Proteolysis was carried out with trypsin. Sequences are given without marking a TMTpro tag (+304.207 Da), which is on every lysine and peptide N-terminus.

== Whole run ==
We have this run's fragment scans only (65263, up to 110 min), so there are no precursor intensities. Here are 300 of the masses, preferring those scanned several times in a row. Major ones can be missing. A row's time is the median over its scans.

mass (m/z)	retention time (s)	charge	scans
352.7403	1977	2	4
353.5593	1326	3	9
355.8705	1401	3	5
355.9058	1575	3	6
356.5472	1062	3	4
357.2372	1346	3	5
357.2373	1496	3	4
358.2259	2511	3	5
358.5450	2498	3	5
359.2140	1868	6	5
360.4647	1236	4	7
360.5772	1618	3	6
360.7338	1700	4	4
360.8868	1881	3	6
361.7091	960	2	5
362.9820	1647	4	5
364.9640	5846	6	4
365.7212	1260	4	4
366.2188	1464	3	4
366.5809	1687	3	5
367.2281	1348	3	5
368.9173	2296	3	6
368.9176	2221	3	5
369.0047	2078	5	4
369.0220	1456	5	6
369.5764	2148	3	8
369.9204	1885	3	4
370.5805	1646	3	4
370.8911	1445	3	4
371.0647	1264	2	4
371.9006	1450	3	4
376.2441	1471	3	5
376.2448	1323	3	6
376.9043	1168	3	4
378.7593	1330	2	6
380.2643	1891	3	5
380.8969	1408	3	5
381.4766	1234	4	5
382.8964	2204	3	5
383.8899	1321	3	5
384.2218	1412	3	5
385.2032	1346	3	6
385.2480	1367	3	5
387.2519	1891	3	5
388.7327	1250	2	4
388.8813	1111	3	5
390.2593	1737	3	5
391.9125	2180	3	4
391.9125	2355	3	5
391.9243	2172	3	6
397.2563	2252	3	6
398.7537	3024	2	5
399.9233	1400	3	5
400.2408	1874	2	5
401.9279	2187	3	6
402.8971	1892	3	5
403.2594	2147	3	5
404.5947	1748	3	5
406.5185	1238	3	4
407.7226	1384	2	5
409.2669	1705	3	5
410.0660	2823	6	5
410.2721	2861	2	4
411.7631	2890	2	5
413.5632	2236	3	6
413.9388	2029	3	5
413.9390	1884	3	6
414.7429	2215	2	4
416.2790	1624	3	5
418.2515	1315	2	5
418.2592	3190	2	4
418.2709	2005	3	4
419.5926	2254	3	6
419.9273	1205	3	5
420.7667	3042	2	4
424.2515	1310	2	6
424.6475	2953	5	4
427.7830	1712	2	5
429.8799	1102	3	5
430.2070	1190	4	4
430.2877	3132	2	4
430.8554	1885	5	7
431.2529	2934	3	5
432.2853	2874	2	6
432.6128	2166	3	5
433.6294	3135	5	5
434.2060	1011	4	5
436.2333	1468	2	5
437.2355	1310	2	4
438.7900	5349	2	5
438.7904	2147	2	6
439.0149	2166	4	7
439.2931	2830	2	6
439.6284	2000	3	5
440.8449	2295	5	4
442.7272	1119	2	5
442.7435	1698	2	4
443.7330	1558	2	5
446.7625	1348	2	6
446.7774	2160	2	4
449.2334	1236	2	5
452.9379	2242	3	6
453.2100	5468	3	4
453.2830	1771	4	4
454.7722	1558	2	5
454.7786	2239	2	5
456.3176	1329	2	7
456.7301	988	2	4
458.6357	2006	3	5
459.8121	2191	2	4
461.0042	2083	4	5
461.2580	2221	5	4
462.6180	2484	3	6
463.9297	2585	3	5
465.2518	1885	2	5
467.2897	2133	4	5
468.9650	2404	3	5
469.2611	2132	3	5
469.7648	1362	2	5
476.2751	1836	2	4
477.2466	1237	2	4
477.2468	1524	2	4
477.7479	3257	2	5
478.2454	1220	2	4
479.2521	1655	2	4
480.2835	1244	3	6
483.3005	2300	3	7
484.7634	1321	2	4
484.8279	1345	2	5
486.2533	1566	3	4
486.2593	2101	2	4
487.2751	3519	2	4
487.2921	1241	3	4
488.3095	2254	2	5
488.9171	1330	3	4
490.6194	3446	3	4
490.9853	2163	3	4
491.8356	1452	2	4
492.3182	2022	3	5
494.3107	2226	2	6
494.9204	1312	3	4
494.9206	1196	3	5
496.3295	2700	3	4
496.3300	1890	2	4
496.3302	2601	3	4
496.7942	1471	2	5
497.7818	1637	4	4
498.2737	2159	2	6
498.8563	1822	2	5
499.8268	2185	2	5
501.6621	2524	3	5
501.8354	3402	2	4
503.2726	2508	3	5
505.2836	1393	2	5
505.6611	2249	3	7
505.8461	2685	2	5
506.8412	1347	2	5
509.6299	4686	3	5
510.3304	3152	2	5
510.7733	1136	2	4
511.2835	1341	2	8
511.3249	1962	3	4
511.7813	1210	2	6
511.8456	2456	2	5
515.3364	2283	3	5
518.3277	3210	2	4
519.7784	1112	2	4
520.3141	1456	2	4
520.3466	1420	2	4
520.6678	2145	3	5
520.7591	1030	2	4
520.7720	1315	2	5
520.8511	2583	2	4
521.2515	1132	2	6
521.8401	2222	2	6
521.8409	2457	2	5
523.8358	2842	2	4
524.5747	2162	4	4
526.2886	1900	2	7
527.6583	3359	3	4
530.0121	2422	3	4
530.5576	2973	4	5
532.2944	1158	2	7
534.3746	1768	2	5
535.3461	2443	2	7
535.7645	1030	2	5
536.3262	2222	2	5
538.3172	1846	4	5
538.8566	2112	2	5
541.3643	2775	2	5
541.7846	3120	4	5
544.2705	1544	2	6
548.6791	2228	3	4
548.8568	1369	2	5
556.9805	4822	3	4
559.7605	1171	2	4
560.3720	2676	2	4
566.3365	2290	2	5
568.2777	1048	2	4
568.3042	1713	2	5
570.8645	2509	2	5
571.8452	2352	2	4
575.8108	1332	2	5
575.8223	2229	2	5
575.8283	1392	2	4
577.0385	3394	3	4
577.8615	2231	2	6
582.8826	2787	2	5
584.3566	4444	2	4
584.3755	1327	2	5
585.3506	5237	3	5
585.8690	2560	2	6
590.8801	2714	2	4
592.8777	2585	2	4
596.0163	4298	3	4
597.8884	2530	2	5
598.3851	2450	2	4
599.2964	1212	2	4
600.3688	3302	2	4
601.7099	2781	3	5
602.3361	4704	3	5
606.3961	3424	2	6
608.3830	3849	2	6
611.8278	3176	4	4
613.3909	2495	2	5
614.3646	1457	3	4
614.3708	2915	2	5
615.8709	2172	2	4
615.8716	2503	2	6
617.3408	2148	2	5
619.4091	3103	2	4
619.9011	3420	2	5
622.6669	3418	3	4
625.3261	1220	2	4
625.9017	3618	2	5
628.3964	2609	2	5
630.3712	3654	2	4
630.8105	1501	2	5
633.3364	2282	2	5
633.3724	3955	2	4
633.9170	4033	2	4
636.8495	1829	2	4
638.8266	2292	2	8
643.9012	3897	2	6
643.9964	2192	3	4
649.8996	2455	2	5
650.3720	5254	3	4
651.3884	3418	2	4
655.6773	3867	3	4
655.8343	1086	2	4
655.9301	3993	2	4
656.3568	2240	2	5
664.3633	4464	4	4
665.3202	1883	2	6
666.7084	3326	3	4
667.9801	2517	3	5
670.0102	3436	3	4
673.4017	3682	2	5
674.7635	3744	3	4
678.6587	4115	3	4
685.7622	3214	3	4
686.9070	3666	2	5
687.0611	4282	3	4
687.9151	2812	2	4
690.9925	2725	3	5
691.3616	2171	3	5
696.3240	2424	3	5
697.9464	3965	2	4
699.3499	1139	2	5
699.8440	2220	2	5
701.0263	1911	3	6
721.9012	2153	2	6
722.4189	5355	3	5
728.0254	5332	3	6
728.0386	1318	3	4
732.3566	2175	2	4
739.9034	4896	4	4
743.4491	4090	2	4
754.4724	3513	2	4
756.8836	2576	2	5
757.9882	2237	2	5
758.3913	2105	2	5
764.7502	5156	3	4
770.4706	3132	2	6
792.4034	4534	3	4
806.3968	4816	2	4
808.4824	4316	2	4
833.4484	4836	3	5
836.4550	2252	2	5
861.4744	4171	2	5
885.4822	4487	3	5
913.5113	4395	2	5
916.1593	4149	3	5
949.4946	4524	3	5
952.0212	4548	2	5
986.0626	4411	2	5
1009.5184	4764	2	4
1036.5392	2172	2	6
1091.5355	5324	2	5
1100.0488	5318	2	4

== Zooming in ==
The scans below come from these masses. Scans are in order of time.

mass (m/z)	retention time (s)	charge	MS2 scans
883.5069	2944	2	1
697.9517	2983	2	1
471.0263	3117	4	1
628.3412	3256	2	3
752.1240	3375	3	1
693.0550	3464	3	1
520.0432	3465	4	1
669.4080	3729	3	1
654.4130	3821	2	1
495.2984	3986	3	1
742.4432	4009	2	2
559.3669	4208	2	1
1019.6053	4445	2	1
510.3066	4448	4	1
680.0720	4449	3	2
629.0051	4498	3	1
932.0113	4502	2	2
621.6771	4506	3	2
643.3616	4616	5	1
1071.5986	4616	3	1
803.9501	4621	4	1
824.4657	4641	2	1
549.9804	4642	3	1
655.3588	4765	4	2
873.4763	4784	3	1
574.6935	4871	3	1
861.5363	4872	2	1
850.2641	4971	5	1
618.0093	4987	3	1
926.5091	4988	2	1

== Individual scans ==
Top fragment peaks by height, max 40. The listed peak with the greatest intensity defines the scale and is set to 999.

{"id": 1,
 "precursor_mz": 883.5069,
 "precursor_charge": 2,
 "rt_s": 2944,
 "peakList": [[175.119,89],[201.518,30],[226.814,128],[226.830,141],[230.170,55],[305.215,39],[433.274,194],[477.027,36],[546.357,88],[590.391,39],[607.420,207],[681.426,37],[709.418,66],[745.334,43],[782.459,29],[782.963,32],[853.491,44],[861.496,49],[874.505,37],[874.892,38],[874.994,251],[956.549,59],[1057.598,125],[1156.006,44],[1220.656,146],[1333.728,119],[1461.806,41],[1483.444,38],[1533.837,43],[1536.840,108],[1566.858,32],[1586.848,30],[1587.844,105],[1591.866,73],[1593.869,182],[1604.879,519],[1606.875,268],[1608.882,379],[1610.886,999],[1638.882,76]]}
Peak labels:
- 175.119: y1 +R
- 607.420: y2 +K
- 956.549: y5 +GYE
- 1057.598: y6 +T
- 1220.656: y7 +Y
- 1333.728: y8 +L
- 433.274: b1 +Q
- 546.357: b2 +L
- 709.418: b3 +Y
- 590.391: y2-NH3
- 681.426: a3
- 874.505: precursor-H2O 2+
- 874.994: precursor-NH3 2+
- 305.215: intact tag
Possible peptides:
#1 QLYTGYEKR (confidence 0.99)

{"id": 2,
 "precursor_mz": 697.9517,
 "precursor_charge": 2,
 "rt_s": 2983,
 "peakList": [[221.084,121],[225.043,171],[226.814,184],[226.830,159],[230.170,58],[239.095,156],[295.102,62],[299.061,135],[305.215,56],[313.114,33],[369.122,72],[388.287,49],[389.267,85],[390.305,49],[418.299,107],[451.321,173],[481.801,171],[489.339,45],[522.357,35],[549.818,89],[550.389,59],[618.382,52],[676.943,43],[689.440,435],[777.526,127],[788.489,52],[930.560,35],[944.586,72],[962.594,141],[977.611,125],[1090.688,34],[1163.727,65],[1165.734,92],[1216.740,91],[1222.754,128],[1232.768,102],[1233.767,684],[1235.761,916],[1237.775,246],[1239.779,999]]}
Peak labels:
- 451.321: y1 +K
- 777.526: y4 +GIR
- 389.267: y4 2+
- 977.611: y6 +AE
- 418.299: b1 +L
- 489.339: b2 +A
- 618.382: b3 +E
- 788.489: b5 +GI
- 944.586: b6 +R
- 390.305: a1
- 689.440: precursor-NH3 2+
- 305.215: intact tag
Possible peptides:
#1 LAEGIRK (confidence 0.90)

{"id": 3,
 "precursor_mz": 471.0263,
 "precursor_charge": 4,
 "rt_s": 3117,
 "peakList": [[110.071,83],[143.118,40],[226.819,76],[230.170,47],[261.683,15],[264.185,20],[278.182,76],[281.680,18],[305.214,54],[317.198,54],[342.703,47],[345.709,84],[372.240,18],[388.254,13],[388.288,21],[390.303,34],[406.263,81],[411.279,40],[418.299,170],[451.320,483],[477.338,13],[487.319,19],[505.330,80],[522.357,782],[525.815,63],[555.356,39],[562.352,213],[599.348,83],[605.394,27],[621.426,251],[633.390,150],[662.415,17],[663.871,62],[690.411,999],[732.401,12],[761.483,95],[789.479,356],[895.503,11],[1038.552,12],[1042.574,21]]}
Peak labels: none
Possible peptides: no reliable match

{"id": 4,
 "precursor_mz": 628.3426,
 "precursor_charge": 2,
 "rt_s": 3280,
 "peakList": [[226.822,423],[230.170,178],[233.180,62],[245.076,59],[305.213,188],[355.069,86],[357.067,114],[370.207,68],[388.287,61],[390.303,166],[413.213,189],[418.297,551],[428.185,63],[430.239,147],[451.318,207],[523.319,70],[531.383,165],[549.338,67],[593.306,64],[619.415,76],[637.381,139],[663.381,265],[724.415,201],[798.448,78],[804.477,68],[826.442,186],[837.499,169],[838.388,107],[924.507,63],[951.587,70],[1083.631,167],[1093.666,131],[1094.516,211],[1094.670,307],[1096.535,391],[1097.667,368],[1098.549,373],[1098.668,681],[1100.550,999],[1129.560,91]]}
Peak labels:
- 430.239: y4
- 593.306: y5 +Y
- 838.388: y7 +MN
- 418.297: b1 +L
- 549.338: b2 +M
- 663.381: b3 +N
- 826.442: b4 +Y
- 413.213: y4-NH3
- 390.303: a1
- 798.448: a4
- 305.213: intact tag
Possible peptides:
#1 LMNYPGTR (confidence 0.98)

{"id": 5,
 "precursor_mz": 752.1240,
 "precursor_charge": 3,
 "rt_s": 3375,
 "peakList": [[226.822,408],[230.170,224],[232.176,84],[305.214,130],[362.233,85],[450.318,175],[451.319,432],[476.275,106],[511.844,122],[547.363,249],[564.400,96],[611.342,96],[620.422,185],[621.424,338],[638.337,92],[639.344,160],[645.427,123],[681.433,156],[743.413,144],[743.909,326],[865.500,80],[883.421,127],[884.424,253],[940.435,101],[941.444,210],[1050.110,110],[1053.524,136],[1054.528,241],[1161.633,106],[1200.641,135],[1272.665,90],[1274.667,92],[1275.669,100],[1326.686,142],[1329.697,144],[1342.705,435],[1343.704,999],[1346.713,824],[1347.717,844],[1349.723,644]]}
Peak labels:
- 451.319: y1 +K
- 1161.633: y8
- 511.844: b4 2+
- 547.363: b5 2+ +A
- 645.427: b7 2+ +PV
- 865.500: b11-NH3 2+
- 305.214: intact tag
Possible peptides:
#1 KITAAPVVDENGK (confidence 0.90)
Probably mixed in: GNYNMGLK (2+, m/z 752.92): b2 476.275, y2 564.400, y3 621.424, b3 639.344, b5 884.424, b6 941.444, b7 1054.528

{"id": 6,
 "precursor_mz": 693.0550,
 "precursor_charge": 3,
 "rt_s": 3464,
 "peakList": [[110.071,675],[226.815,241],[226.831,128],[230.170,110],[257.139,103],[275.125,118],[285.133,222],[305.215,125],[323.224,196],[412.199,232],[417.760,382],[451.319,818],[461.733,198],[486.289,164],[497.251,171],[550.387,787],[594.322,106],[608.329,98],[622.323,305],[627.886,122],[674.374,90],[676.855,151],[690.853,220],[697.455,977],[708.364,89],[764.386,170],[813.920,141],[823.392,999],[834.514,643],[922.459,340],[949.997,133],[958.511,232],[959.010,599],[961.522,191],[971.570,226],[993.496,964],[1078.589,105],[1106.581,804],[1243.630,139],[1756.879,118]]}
Peak labels:
- 451.319: y1 +K
- 550.387: y2 +V
- 697.455: y3 +F
- 834.514: y4 +H
- 417.760: y4 2+
- 971.570: y5 +H
- 486.289: y5 2+
- 627.886: y8 2+ +VAL
- 594.322: b3 +GTM
- 708.364: b4 +N
- 823.392: b5 +D
- 922.459: b6 +V
- 993.496: b7 +A
- 1106.581: b8 +L
- 1243.630: b9 +H
- 622.323: b9 2+
- 690.853: b10 2+ +H
- 764.386: b11 2+ +F
- 813.920: b12 2+ +V
- 1078.589: a8
- 257.139: int. HF-CO
- 275.125: int. HH
- 285.133: int. HF
- 110.071: immonium H
- 305.215: intact tag
Possible peptides:
#1 GTMNDVALHHFVK (confidence 0.99)

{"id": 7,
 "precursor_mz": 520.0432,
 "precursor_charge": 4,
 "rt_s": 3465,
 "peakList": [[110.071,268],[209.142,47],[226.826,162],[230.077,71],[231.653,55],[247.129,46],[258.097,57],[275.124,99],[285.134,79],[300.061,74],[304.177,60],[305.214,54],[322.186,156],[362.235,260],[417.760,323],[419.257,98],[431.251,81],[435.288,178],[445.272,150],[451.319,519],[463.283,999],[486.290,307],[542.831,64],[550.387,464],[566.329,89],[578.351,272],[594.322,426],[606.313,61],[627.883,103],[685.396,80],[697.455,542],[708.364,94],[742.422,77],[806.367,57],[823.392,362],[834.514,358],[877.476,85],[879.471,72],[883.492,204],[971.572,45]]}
Same neutral mass as scan 6, at another charge and at about the same time. The peaks in common include that scan's y1, y2, y3, y4, y4 2+, y5, y5 2+ and y8 2+.
Peak labels:
- 451.319: y1 +K
- 550.387: y2 +V
- 697.455: y3 +F
- 834.514: y4 +H
- 417.760: y4 2+
- 971.572: y5 +H
- 486.290: y5 2+
- 542.831: y6 2+ +L
- 578.351: y7 2+ +A
- 627.883: y8 2+ +V
- 685.396: y9 2+ +D
- 742.422: y10 2+ +N
- 362.235: b1 +G
- 463.283: b2 +T
- 594.322: b3 +M
- 708.364: b4 +N
- 823.392: b5 +D
- 445.272: b2-H2O
- 806.367: b5-NH3
- 435.288: a2
- 566.329: a3
- 230.077: int. ND
- 247.129: int. HH-CO
- 275.124: int. HH
- 285.134: int. HF
- 322.186: int. ALH
- 110.071: immonium H
- 305.214: intact tag
Possible peptides:
#1 GTMNDVALHHFVK (confidence 0.99)

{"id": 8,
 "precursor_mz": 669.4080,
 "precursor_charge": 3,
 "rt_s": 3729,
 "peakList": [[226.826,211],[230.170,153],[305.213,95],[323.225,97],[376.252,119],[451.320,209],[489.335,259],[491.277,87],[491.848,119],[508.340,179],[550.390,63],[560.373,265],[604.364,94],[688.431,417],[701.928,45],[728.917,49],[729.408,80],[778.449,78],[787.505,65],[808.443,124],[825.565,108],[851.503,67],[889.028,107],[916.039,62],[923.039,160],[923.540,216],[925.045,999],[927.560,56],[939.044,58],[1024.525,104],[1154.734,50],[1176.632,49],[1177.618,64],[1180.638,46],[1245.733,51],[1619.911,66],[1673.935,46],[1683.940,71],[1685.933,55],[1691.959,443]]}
Peak labels:
- 451.320: y1 +K
- 550.390: y2 +V
- 491.848: y3 2+ +K
- 1154.734: y5 +GD
- 701.928: y7 2+ +TF
- 491.277: b2 +GE
- 604.364: b3 +I
- 1024.525: b7
- 728.917: b8 2+ +K
- 778.449: b9 2+ +V
- 305.213: intact tag
Possible peptides:
#1 GEITFGDKVK (confidence 0.99)

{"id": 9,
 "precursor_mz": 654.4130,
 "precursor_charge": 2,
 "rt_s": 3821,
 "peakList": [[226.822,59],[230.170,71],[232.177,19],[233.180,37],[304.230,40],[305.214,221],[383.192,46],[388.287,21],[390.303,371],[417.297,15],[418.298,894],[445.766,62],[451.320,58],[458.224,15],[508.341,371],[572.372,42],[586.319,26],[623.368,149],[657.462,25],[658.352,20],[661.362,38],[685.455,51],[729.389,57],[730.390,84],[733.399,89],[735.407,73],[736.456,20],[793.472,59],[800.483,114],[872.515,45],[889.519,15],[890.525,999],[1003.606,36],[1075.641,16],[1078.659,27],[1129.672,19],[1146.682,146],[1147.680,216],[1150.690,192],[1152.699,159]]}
Peak labels:
- 451.320: y1 +K
- 508.341: y2 +G
- 623.368: y3 +D
- 736.456: y4 +I
- 793.472: y5 +G
- 890.525: y6 +P
- 445.766: y6 2+
- 418.298: b1 +L
- 572.372: b3 +PG
- 685.455: b4 +I
- 800.483: b5 +D
- 872.515: y6-H2O
- 390.303: a1
- 657.462: a4
- 383.192: int. PGID
- 305.214: intact tag
Possible peptides:
#1 LPGIDGK (confidence 0.99)

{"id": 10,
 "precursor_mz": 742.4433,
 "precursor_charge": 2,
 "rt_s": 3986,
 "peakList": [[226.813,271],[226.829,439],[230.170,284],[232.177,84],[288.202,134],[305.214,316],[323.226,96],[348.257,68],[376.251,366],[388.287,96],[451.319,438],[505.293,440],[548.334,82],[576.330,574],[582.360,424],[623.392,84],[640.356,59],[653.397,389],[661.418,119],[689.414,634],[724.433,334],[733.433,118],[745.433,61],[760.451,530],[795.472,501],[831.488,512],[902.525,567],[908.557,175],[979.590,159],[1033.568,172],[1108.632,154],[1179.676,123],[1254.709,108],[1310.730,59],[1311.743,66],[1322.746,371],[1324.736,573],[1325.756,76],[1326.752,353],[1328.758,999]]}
Peak labels:
- 451.319: y1 +K
- 582.360: y2 +M
- 653.397: y3 +A
- 724.433: y4 +A
- 795.472: y5 +A
- 908.557: y6 +I
- 979.590: y7 +A
- 1108.632: y8 +E
- 376.251: b1 +A
- 505.293: b2 +E
- 576.330: b3 +A
- 689.414: b4 +I
- 760.451: b5 +A
- 831.488: b6 +A
- 902.525: b7 +A
- 1033.568: b8 +M
- 348.257: a1
- 548.334: a3
- 661.418: a4
- 733.433: precursor-H2O 2+
- 305.214: intact tag
Possible peptides:
#1 AEAIAAAMK (confidence 0.99)

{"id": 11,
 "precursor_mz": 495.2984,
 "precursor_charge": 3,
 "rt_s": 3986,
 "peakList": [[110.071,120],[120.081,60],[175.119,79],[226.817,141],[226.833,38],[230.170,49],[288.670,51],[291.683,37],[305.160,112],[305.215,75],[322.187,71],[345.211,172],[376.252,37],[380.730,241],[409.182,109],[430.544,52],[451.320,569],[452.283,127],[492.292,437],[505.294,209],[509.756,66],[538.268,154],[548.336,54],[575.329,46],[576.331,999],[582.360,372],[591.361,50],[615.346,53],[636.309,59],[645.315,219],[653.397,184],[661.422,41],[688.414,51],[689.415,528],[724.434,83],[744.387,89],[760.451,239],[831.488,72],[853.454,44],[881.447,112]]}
The same neutral mass as scan 10, in a different charge state and at about the same time. The peaks in common include scan 10's b3, b4, b5, b6, y1, y2, y3 and y4.
Peak labels:
- 451.320: y1 +K
- 582.360: y2 +M
- 291.683: y2 2+
- 653.397: y3 +A
- 724.434: y4 +A
- 376.252: b1 +A
- 505.294: b2 +E
- 576.331: b3 +A
- 689.415: b4 +I
- 760.451: b5 +A
- 831.488: b6 +A
- 548.336: a3
- 661.422: a4
- 305.215: intact tag
Possible peptides:
#1 AEAIAAAMK (confidence 0.99)
Probably mixed in: FYEHHGVDPVGIFR (4+, m/z 495.01): y1 175.119, y2 322.187, y4 492.292, y5 591.361, b2 615.346, y6 688.414, b3 744.387, b4 881.447

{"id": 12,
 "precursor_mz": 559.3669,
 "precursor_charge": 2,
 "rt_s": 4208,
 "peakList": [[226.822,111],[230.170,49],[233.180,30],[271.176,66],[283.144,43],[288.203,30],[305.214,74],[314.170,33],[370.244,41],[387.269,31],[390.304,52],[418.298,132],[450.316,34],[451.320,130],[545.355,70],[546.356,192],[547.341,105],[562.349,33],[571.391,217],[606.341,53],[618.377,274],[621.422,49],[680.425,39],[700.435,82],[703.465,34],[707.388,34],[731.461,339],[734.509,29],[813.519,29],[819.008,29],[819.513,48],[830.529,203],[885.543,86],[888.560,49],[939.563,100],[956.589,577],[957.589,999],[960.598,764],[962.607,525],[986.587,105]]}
Peak labels:
- 288.203: y2 +IR
- 387.269: y3 +V
- 571.391: y5 +AI
- 700.435: y6 +E
- 418.298: b1 +I
- 547.341: b2 +E
- 618.377: b3 +A
- 731.461: b4 +I
- 830.529: b5 +V
- 271.176: y2-NH3
- 370.244: y3-NH3
- 390.304: a1
- 703.465: a4
- 314.170: int. EAI
- 305.214: intact tag
Possible peptides:
#1 IEAIVIR (confidence 0.95)

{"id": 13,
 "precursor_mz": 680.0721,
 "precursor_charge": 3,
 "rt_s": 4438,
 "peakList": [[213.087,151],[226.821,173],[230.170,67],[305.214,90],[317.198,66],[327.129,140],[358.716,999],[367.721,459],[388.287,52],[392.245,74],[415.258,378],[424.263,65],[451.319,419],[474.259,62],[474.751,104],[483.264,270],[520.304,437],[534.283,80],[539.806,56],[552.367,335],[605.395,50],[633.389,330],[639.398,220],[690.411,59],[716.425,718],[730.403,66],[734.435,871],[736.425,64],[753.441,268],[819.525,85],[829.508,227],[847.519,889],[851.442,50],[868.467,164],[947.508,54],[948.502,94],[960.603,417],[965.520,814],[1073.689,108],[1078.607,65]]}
Peak labels:
- 451.319: y1 +K
- 552.367: y2 +T
- 639.398: y3 +S
- 753.441: y4 +N
- 868.467: y5 +D
- 965.520: y6 +P
- 483.264: y6 2+
- 1078.607: y7 +L
- 539.806: y7 2+
- 392.245: b1 +S
- 520.304: b2 +Q
- 633.389: b3 +I
- 734.435: b4 +T
- 847.519: b5 +I
- 960.603: b6 +I
- 1073.689: b7 +L
- 851.442: y5-NH3
- 947.508: y6-H2O
- 948.502: y6-NH3
- 474.259: y6-H2O 2+
- 474.751: y6-NH3 2+
- 716.425: b4-H2O
- 829.508: b5-H2O
- 605.395: a3
- 819.525: a5
- 213.087: int. PD
- 327.129: int. PDN
- 305.214: intact tag
Possible peptides:
#1 SQITIILPDNSTK (confidence 0.99)

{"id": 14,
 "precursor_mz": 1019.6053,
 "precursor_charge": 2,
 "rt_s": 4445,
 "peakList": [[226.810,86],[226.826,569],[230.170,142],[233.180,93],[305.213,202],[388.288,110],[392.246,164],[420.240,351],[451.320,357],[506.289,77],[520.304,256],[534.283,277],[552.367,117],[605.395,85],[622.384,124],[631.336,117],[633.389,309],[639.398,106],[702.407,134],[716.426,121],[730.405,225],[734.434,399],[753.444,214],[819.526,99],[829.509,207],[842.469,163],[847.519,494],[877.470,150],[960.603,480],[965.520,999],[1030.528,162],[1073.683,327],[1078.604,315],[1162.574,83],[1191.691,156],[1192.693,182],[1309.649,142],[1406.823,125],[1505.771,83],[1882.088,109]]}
Same neutral mass as scan 13, at another charge and at about the same time. Recurring here: that scan's b6, b7, y1, y2, y3, y4, y6 and y7.
Peak labels:
- 451.320: y1 +K
- 552.367: y2 +T
- 639.398: y3 +S
- 753.444: y4 +N
- 965.520: y6 +PD
- 1078.604: y7 +L
- 1191.691: y8 +I
- 392.246: b1 +S
- 520.304: b2 +Q
- 633.389: b3 +I
- 734.434: b4 +T
- 847.519: b5 +I
- 960.603: b6 +I
- 1073.683: b7 +L
- 716.426: b4-H2O
- 829.509: b5-H2O
- 605.395: a3
- 819.526: a5
- 305.213: intact tag
- 1192.693: y8 isotope
Possible peptides:
#1 SQITIILPDNSTK (confidence 0.99)
Probably mixed in: DNPVFMGMGYGNK (2+, m/z 1019.52): b2 534.283, y3 622.384, b3 631.336, b4 730.405, y5 842.469, b5 877.470, y7 1030.528

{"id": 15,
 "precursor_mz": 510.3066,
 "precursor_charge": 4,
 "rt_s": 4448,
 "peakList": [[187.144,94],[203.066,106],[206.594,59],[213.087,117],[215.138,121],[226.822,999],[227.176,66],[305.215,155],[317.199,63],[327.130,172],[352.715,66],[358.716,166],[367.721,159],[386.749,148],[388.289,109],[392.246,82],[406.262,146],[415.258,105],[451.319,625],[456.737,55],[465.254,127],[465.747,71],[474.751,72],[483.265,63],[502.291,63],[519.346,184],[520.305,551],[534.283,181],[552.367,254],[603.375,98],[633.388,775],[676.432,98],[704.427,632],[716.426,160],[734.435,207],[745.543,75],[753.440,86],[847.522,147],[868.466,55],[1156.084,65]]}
The same neutral mass as scan 14, at another charge and at about the same time. Shared peaks include scan 14's b1, b2, b3, b4, b5, y1, y2 and y4.
Peak labels:
- 451.319: y1 +K
- 552.367: y2 +T
- 753.440: y4 +NS
- 868.466: y5 +D
- 483.265: y6 2+ +P
- 392.246: b1 +S
- 520.305: b2 +Q
- 633.388: b3 +I
- 734.435: b4 +T
- 847.522: b5 +I
- 474.751: y6-NH3 2+
- 502.291: b2-H2O
- 716.426: b4-H2O
- 187.144: int. IT-CO
- 213.087: int. PD
- 215.138: int. IT
- 227.176: int. II
- 327.130: int. PDN
- 305.215: intact tag
Possible peptides:
#1 SQITIILPDNSTK (confidence 0.99)

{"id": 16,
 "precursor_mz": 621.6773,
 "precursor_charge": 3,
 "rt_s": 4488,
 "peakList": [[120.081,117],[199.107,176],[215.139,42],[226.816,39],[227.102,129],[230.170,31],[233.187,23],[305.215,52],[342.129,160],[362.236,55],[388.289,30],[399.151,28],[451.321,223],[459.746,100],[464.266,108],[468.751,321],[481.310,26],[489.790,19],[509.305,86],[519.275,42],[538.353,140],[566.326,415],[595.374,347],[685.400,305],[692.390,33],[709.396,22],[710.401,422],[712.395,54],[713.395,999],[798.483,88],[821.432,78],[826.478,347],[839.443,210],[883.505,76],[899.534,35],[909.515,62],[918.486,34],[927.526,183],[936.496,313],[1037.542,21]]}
Peak labels:
- 451.321: y1 +K
- 538.353: y2 +S
- 595.374: y3 +G
- 710.401: y4 +D
- 839.443: y5 +E
- 936.496: y6 +P
- 468.751: y6 2+
- 1037.542: y7 +T
- 519.275: y7 2+
- 362.236: b1 +G
- 509.305: b2 +F
- 566.326: b3 +G
- 713.395: b4 +F
- 826.478: b5 +I
- 927.526: b6 +T
- 692.390: y4-H2O
- 821.432: y5-H2O
- 918.486: y6-H2O
- 459.746: y6-H2O 2+
- 909.515: b6-H2O
- 481.310: a2
- 685.400: a4
- 798.483: a5
- 899.534: a6
- 199.107: int. TP
- 215.139: int. IT
- 227.102: int. PE
- 342.129: int. PED
- 399.151: int. PEDG
- 120.081: immonium F
- 305.215: intact tag
Possible peptides:
#1 GFGFITPEDGSK (confidence 0.99)

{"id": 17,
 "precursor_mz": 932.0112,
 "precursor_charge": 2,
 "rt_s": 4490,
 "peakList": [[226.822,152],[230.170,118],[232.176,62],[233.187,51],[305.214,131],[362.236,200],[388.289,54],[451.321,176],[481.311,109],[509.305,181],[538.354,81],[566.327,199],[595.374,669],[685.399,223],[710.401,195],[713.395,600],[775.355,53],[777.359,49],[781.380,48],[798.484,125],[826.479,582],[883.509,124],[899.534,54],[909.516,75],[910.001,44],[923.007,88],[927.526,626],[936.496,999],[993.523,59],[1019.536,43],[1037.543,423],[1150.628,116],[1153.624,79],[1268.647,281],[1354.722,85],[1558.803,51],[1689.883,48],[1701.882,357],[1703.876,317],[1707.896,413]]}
The same neutral mass as scan 16, at another charge and at about the same time. The peaks in common include that scan's b5, b6, y1, y2, y3, y4, y6 and y7.
Peak labels:
- 451.321: y1 +K
- 538.354: y2 +S
- 595.374: y3 +G
- 710.401: y4 +D
- 936.496: y6 +PE
- 1037.543: y7 +T
- 1150.628: y8 +I
- 1354.722: y10 +GF
- 362.236: b1 +G
- 509.305: b2 +F
- 566.327: b3 +G
- 713.395: b4 +F
- 826.479: b5 +I
- 927.526: b6 +T
- 1153.624: b8 +PE
- 1268.647: b9 +D
- 1019.536: y7-H2O
- 909.516: b6-H2O
- 481.311: a2
- 685.399: a4
- 798.484: a5
- 899.534: a6
- 923.007: precursor-H2O 2+
- 305.214: intact tag
Possible peptides:
#1 GFGFITPEDGSK (confidence 0.99)

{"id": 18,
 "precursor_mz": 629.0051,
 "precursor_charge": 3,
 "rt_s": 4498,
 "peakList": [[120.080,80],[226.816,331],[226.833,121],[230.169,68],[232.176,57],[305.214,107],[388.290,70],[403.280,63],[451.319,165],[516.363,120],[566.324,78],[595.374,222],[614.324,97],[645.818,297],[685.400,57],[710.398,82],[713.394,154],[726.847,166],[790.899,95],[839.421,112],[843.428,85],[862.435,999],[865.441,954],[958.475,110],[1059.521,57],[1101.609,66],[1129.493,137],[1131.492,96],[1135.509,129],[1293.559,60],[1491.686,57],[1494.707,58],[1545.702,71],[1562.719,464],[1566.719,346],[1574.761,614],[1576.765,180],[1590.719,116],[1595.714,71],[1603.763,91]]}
Peak labels:
- 451.319: y1 +K
- 595.374: y3 +GS
- 710.398: y4 +D
- 958.475: y6 +PE(na)
- 1059.521: y7 +T
- 566.324: b3 +GFG
- 713.394: b4 +F
- 685.400: a4
- 120.080: immonium F
- 305.214: intact tag
Possible peptides:
#1 GFGFITPEDGSK with a sodium ion in place of a proton (+21.982 Da); the site is not settled (confidence 0.40)
#2 something else (confidence 0.60)

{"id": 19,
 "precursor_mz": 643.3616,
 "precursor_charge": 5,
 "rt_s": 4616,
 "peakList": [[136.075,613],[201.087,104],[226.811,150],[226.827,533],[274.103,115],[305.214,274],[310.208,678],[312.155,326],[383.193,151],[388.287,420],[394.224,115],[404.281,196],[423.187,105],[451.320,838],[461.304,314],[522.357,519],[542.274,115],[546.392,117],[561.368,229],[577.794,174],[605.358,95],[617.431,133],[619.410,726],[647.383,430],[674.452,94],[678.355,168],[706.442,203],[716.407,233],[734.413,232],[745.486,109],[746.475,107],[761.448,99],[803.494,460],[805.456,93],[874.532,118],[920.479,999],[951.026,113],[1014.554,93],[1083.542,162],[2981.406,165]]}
Peak labels:
- 451.320: y1 +K
- 522.357: y2 +A
- 619.410: y3 +P
- 310.208: y3 2+
- 706.442: y4 +S
- 803.494: y5 +P
- 874.532: y6 +A
- 404.281: b1 +V
- 461.304: b2 +G
- 647.383: b3 +W
- 734.413: b4 +S
- 805.456: b5 +A
- 920.479: b6 +D
- 1083.542: b7 +Y
- 1014.554: b13 2+
- 716.407: b4-H2O
- 201.087: int. AE
- 274.103: int. SAD
- 312.155: int. PVD
- 383.193: int. PVDA
- 546.392: int. LK
- 561.368: int. KQ
- 617.431: int. ALK
- 674.452: int. LKQ
- 745.486: int. ALKQ
- 746.475: int. EALK
- 136.075: immonium Y
- 305.214: intact tag
Possible peptides:
#1 VGWSADYAEALKQPVDAPSPAK (confidence 0.99)

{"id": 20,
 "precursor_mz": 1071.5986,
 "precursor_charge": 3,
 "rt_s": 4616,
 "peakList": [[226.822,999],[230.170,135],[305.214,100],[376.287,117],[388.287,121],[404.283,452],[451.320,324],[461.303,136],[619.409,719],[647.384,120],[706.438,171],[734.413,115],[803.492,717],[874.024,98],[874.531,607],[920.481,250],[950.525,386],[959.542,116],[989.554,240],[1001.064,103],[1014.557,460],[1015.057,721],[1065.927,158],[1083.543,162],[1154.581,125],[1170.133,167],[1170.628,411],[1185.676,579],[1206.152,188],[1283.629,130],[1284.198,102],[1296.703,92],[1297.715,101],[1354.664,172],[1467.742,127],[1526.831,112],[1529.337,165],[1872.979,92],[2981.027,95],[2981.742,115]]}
The same neutral mass as scan 19, at another charge and at about the same time. Recurring here: that scan's b6, b7, b13 2+, y1, y3, y4, y5 and y6.
Peak labels:
- 451.320: y1 +K
- 619.409: y3 +PA
- 706.438: y4 +S
- 803.492: y5 +P
- 874.531: y6 +A
- 989.554: y7 +D
- 1185.676: y9 +PV
- 404.283: b1 +V
- 461.303: b2 +G
- 647.384: b3 +W
- 734.413: b4 +S
- 920.481: b6 +AD
- 1083.543: b7 +Y
- 1154.581: b8 +A
- 1283.629: b9 +E
- 1354.664: b10 +A
- 1467.742: b11 +L
- 950.525: b12 2+ +K
- 1014.557: b13 2+ +Q
- 1170.133: b16 2+ +PVD
- 1296.703: y10-NH3
- 376.287: a1
- 1065.927: precursor-NH3 3+
- 305.214: intact tag
- 1015.057: b13 2+ isotope
- 1170.628: b16 2+ isotope
- 1297.715: y10-NH3 isotope
Possible peptides:
#1 VGWSADYAEALKQPVDAPSPAK (confidence 0.99)

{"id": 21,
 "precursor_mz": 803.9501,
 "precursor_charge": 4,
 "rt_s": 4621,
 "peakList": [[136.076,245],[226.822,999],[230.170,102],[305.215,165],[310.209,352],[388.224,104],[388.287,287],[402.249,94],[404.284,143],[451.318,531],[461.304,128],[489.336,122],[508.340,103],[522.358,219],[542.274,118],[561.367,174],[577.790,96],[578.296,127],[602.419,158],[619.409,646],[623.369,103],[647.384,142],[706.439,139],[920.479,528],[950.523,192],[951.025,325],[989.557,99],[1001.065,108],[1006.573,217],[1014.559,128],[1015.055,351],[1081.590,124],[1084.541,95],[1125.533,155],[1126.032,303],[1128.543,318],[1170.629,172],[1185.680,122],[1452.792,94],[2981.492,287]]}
The same neutral mass as scan 19, at another charge and at about the same time. The peaks in common include that scan's b3, b6, b13 2+, y1, y2, y3, y3 2+ and y4.
Peak labels:
- 451.318: y1 +K
- 522.358: y2 +A
- 619.409: y3 +P
- 310.209: y3 2+
- 706.439: y4 +S
- 402.249: y5 2+ +P
- 989.557: y7 +DA
- 1185.680: y9 +PV
- 404.284: b1 +V
- 461.304: b2 +G
- 647.384: b3 +W
- 920.479: b6 +SAD
- 950.523: b12 2+
- 1014.559: b13 2+ +Q
- 561.367: int. KQ
- 136.076: immonium Y
- 305.215: intact tag
- 951.025: b12 2+ isotope
Possible peptides:
#1 VGWSADYAEALKQPVDAPSPAK (confidence 0.99)

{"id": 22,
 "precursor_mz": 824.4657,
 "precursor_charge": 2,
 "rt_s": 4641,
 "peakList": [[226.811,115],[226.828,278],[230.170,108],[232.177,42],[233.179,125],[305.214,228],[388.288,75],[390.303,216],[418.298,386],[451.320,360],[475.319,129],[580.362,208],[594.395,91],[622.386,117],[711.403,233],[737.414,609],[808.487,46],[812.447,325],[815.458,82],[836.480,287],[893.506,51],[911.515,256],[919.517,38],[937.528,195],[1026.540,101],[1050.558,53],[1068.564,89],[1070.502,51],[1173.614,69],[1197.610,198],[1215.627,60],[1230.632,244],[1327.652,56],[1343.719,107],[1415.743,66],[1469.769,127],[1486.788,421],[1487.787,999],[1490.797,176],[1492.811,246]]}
Peak labels:
- 451.320: y1 +K
- 580.362: y2 +E
- 711.403: y3 +M
- 812.447: y4 +T
- 911.515: y5 +V
- 1026.540: y6 +D
- 1173.614: y7 +F
- 1230.632: y8 +G
- 418.298: b1 +L
- 475.319: b2 +G
- 622.386: b3 +F
- 737.414: b4 +D
- 836.480: b5 +V
- 937.528: b6 +T
- 1068.564: b7 +M
- 1197.610: b8 +E
- 893.506: y5-H2O
- 919.517: b6-H2O
- 1050.558: b7-H2O
- 390.303: a1
- 594.395: a3
- 808.487: a5
- 815.458: precursor-H2O 2+
- 305.214: intact tag
Possible peptides:
#1 LGFDVTMEK (confidence 0.99)

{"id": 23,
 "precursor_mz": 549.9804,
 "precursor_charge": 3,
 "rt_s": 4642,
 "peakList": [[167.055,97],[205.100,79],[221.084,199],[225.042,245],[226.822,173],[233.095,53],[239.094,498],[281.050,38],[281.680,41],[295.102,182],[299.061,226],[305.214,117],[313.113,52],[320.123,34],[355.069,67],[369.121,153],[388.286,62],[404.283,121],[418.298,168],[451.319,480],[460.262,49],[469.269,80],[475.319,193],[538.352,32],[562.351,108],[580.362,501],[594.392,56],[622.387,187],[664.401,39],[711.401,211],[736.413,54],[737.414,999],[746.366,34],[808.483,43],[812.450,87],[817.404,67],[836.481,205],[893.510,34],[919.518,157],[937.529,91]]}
The same neutral mass as scan 22, at another charge and at about the same time. Recurring here: that scan's b3, b4, b5, b6, y1, y2, y3 and y4.
Peak labels:
- 451.319: y1 +K
- 580.362: y2 +E
- 711.401: y3 +M
- 812.450: y4 +T
- 418.298: b1 +L
- 475.319: b2 +G
- 622.387: b3 +F
- 737.414: b4 +D
- 836.481: b5 +V
- 937.529: b6 +T
- 562.351: y2-H2O
- 281.680: y2-H2O 2+
- 893.510: y5-H2O
- 919.518: b6-H2O
- 594.392: a3
- 808.483: a5
- 205.100: int. TM-CO
- 233.095: int. TM
- 320.123: int. GFD
- 305.214: intact tag
Possible peptides:
#1 LGFDVTMEK (confidence 0.99)

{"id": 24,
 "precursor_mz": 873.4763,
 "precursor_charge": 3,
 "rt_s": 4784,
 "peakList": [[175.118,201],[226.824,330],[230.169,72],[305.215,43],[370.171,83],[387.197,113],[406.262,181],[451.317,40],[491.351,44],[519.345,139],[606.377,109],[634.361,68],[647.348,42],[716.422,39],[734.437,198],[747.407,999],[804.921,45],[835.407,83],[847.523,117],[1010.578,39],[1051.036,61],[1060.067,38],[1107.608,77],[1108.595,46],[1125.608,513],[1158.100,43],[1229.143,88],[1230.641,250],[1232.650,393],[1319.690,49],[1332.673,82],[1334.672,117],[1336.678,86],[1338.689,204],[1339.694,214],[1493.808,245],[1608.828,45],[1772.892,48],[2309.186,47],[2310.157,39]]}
Peak labels:
- 175.118: y1 +R
- 387.197: y3 +PD
- 647.348: y5 +FL
- 835.407: y7 +GM
- 634.361: y8 2+ +K
- 1493.808: y10 +PE
- 747.407: y10 2+
- 1608.828: y11 +D
- 804.921: y11 2+
- 406.262: b1 +T
- 519.345: b2 +I
- 606.377: b3 +S
- 734.437: b4 +Q
- 847.523: b5 +L
- 1010.578: b6 +Y
- 1125.608: b7 +D
- 1060.067: b13 2+
- 370.171: y3-NH3
- 716.422: b4-H2O
- 1107.608: b7-H2O
- 1108.595: b7-NH3
- 1334.672: b9-NH3
- 491.351: a2
- 305.215: intact tag
Possible peptides:
#1 TISQLYDPEKGMFLPDR (confidence 0.99)

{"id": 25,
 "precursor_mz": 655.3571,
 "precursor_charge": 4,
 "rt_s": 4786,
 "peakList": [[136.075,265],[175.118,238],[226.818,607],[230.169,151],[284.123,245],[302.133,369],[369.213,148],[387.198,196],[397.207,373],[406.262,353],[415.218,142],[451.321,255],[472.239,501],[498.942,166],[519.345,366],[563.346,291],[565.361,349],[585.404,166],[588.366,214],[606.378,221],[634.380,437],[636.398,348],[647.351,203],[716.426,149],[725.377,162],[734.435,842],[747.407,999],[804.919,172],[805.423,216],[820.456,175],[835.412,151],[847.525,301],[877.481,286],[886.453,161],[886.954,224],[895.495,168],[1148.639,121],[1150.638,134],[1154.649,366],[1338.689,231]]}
The same neutral mass as scan 24, at another charge and at about the same time. The peaks in common include that scan's b4, b5, y1, y3, y5, y7, y10 2+ and y11 2+.
Peak labels:
- 175.118: y1 +R
- 387.198: y3 +PD
- 647.351: y5 +FL
- 835.412: y7 +GM
- 747.407: y10 2+ +PEK
- 804.919: y11 2+ +D
- 886.453: y12 2+ +Y
- 406.262: b1 +T
- 519.345: b2 +I
- 606.378: b3 +S
- 734.435: b4 +Q
- 847.525: b5 +L
- 588.366: b3-H2O
- 716.426: b4-H2O
- 136.075: immonium Y
- 805.423: y11 2+ isotope
- 886.954: y12 2+ isotope
Possible peptides:
#1 TISQLYDPEKGMFLPDR (confidence 0.99)

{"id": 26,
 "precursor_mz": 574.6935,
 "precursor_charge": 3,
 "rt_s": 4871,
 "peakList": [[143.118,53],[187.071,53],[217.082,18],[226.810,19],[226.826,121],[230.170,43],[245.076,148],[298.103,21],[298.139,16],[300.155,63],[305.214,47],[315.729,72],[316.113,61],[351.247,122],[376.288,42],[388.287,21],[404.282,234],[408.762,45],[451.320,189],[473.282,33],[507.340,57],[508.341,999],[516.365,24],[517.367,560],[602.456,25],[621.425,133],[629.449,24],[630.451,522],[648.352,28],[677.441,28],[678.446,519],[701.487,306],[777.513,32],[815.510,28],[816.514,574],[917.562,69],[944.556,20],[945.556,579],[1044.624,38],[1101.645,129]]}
Peak labels:
- 451.320: y1 +K
- 508.341: y2 +G
- 621.425: y3 +L
- 678.446: y4 +G
- 777.513: y5 +V
- 404.282: b1 +V
- 517.367: b2 +L
- 630.451: b3 +L
- 701.487: b4 +A
- 816.514: b5 +D
- 945.556: b6 +E
- 1044.624: b7 +V
- 1101.645: b8 +G
- 376.288: a1
- 602.456: a3
- 917.562: a6
- 187.071: int. AD
- 217.082: int. DE-CO
- 245.076: int. DE
- 298.103: int. ADE-H2O
- 300.155: int. LAD
- 316.113: int. ADE
- 305.214: intact tag
Possible peptides:
#1 VLLADEVGLGK (confidence 0.95)

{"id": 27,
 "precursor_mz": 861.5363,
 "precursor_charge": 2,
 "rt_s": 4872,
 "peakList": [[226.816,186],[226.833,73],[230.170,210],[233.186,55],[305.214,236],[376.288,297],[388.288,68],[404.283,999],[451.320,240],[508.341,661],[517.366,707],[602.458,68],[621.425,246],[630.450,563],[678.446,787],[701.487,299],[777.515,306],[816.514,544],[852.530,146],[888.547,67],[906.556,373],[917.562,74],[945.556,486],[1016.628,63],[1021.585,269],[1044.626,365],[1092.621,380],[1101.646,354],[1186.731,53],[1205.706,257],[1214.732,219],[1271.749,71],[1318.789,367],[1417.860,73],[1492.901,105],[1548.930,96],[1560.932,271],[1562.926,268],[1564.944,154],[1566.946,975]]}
Same neutral mass as scan 26, in a different charge state and at about the same time. The peaks in common include that scan's b6, b7, b8, y1, y2, y3, y4 and y5.
Peak labels:
- 451.320: y1 +K
- 508.341: y2 +G
- 621.425: y3 +L
- 678.446: y4 +G
- 777.515: y5 +V
- 906.556: y6 +E
- 1021.585: y7 +D
- 1092.621: y8 +A
- 1205.706: y9 +L
- 1318.789: y10 +L
- 404.283: b1 +V
- 517.366: b2 +L
- 630.450: b3 +L
- 701.487: b4 +A
- 816.514: b5 +D
- 945.556: b6 +E
- 1044.626: b7 +V
- 1101.646: b8 +G
- 1214.732: b9 +L
- 1271.749: b10 +G
- 888.547: y6-H2O
- 376.288: a1
- 602.458: a3
- 917.562: a6
- 1016.628: a7
- 1186.731: a9
- 852.530: precursor-H2O 2+
- 305.214: intact tag
Possible peptides:
#1 VLLADEVGLGK (confidence 0.95)

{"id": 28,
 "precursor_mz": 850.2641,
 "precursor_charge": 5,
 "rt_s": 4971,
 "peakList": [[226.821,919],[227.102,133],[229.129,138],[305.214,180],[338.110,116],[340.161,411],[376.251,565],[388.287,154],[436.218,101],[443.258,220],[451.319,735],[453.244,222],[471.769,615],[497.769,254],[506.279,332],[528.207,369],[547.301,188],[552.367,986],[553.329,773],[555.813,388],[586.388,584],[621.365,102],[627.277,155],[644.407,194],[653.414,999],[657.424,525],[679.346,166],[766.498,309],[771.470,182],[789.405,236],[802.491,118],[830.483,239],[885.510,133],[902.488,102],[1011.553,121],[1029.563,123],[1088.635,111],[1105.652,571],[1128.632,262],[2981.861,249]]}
Peak labels:
- 451.319: y1 +K
- 552.367: y2 +T
- 653.414: y3 +T
- 766.498: y4 +L
- 1105.652: y8
- 553.329: y8 2+
- 376.251: b1 +A
- 586.388: b3 +PL
- 657.424: b4 +A
- 771.470: b5 +N
- 885.510: b6 +N
- 1029.563: b8 +GS
- 1128.632: b9 +V
- 1088.635: y8-NH3
- 1011.553: b8-H2O
- 227.102: int. PE
- 340.161: int. PGGQ
- 453.244: int. PGGQL
- 528.207: int. PEWD
- 627.277: int. PEWDV
- 644.407: int. PNK
- 830.483: int. PNKW
- 305.214: intact tag
Possible peptides:
#1 APLANNGSVLEQSTPNKWPEWDVPGGQLTTK (confidence 0.90)

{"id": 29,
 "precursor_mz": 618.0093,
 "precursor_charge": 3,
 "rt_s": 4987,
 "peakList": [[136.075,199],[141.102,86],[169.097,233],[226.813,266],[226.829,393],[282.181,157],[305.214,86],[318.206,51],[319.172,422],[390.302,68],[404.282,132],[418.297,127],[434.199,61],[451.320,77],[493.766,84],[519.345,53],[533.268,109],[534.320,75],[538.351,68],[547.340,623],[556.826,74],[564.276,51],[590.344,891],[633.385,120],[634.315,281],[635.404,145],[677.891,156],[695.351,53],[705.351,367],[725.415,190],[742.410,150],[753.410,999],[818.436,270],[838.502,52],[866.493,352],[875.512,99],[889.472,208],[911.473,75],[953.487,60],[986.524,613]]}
Peak labels:
- 319.172: y3 +GSR
- 434.199: y4 +D
- 533.268: y5 +V
- 634.315: y6 +T
- 705.351: y7 +A
- 818.436: y8 +L
- 889.472: y9 +A
- 986.524: y10 +P
- 493.766: y10 2+
- 404.282: b1 +V
- 590.344: b3 +AD
- 753.410: b4 +Y
- 866.493: b5 +I
- 725.415: a4
- 838.502: a5
- 141.102: int. PA-CO
- 169.097: int. PA
- 282.181: int. IPA
- 136.075: immonium Y
- 305.214: intact tag
Possible peptides:
#1 VADYIPALATVDGSR (confidence 0.99)

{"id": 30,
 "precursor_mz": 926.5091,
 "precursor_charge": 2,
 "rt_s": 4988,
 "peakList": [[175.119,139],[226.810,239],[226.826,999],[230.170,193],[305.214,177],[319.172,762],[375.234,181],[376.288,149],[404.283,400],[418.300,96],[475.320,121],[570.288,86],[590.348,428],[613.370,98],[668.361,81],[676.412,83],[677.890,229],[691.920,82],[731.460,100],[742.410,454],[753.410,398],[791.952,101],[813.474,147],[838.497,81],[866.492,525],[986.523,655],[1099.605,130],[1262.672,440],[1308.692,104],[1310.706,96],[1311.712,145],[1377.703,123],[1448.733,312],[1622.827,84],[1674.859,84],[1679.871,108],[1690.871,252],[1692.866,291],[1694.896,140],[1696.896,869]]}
The same neutral mass as scan 29, at another charge and at about the same time. The peaks in common include that scan's b1, b3, b4, b5, y3 and y10.
Peak labels:
- 175.119: y1 +R
- 319.172: y3 +GS
- 986.523: y10
- 1099.605: y11 +I
- 1262.672: y12 +Y
- 1377.703: y13 +D
- 1448.733: y14 +A
- 404.283: b1 +V
- 475.320: b2 +A
- 590.348: b3 +D
- 753.410: b4 +Y
- 866.492: b5 +I
- 376.288: a1
- 838.497: a5
- 305.214: intact tag
Possible peptides:
#1 VADYIPALATVDGSR (confidence 0.99)

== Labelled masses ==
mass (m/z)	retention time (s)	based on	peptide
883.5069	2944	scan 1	QLYTGYEKR
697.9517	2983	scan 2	LAEGIRK
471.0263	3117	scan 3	unassigned
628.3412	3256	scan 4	LMNYPGTR
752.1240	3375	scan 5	KITAAPVVDENGK
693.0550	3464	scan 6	GTMNDVALHHFVK
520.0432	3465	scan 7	GTMNDVALHHFVK
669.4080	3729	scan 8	GEITFGDKVK
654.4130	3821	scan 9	LPGIDGK
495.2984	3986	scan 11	AEAIAAAMK
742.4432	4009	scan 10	AEAIAAAMK
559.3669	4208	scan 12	IEAIVIR
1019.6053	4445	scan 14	SQITIILPDNSTK
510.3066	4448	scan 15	SQITIILPDNSTK
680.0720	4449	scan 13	SQITIILPDNSTK
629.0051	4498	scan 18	GFGFITPEDGSK and a sodium ion in place of a proton (+21.982 Da), position not fixed by the fragments (only a guess)
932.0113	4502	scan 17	GFGFITPEDGSK
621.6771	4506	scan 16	GFGFITPEDGSK
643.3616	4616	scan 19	VGWSADYAEALKQPVDAPSPAK
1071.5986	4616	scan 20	VGWSADYAEALKQPVDAPSPAK
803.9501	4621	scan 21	VGWSADYAEALKQPVDAPSPAK
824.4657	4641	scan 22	LGFDVTMEK
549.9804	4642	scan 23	LGFDVTMEK
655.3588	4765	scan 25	TISQLYDPEKGMFLPDR
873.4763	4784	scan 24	TISQLYDPEKGMFLPDR
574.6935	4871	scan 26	VLLADEVGLGK
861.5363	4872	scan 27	VLLADEVGLGK
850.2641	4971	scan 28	APLANNGSVLEQSTPNKWPEWDVPGGQLTTK
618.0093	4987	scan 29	VADYIPALATVDGSR
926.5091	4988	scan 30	VADYIPALATVDGSR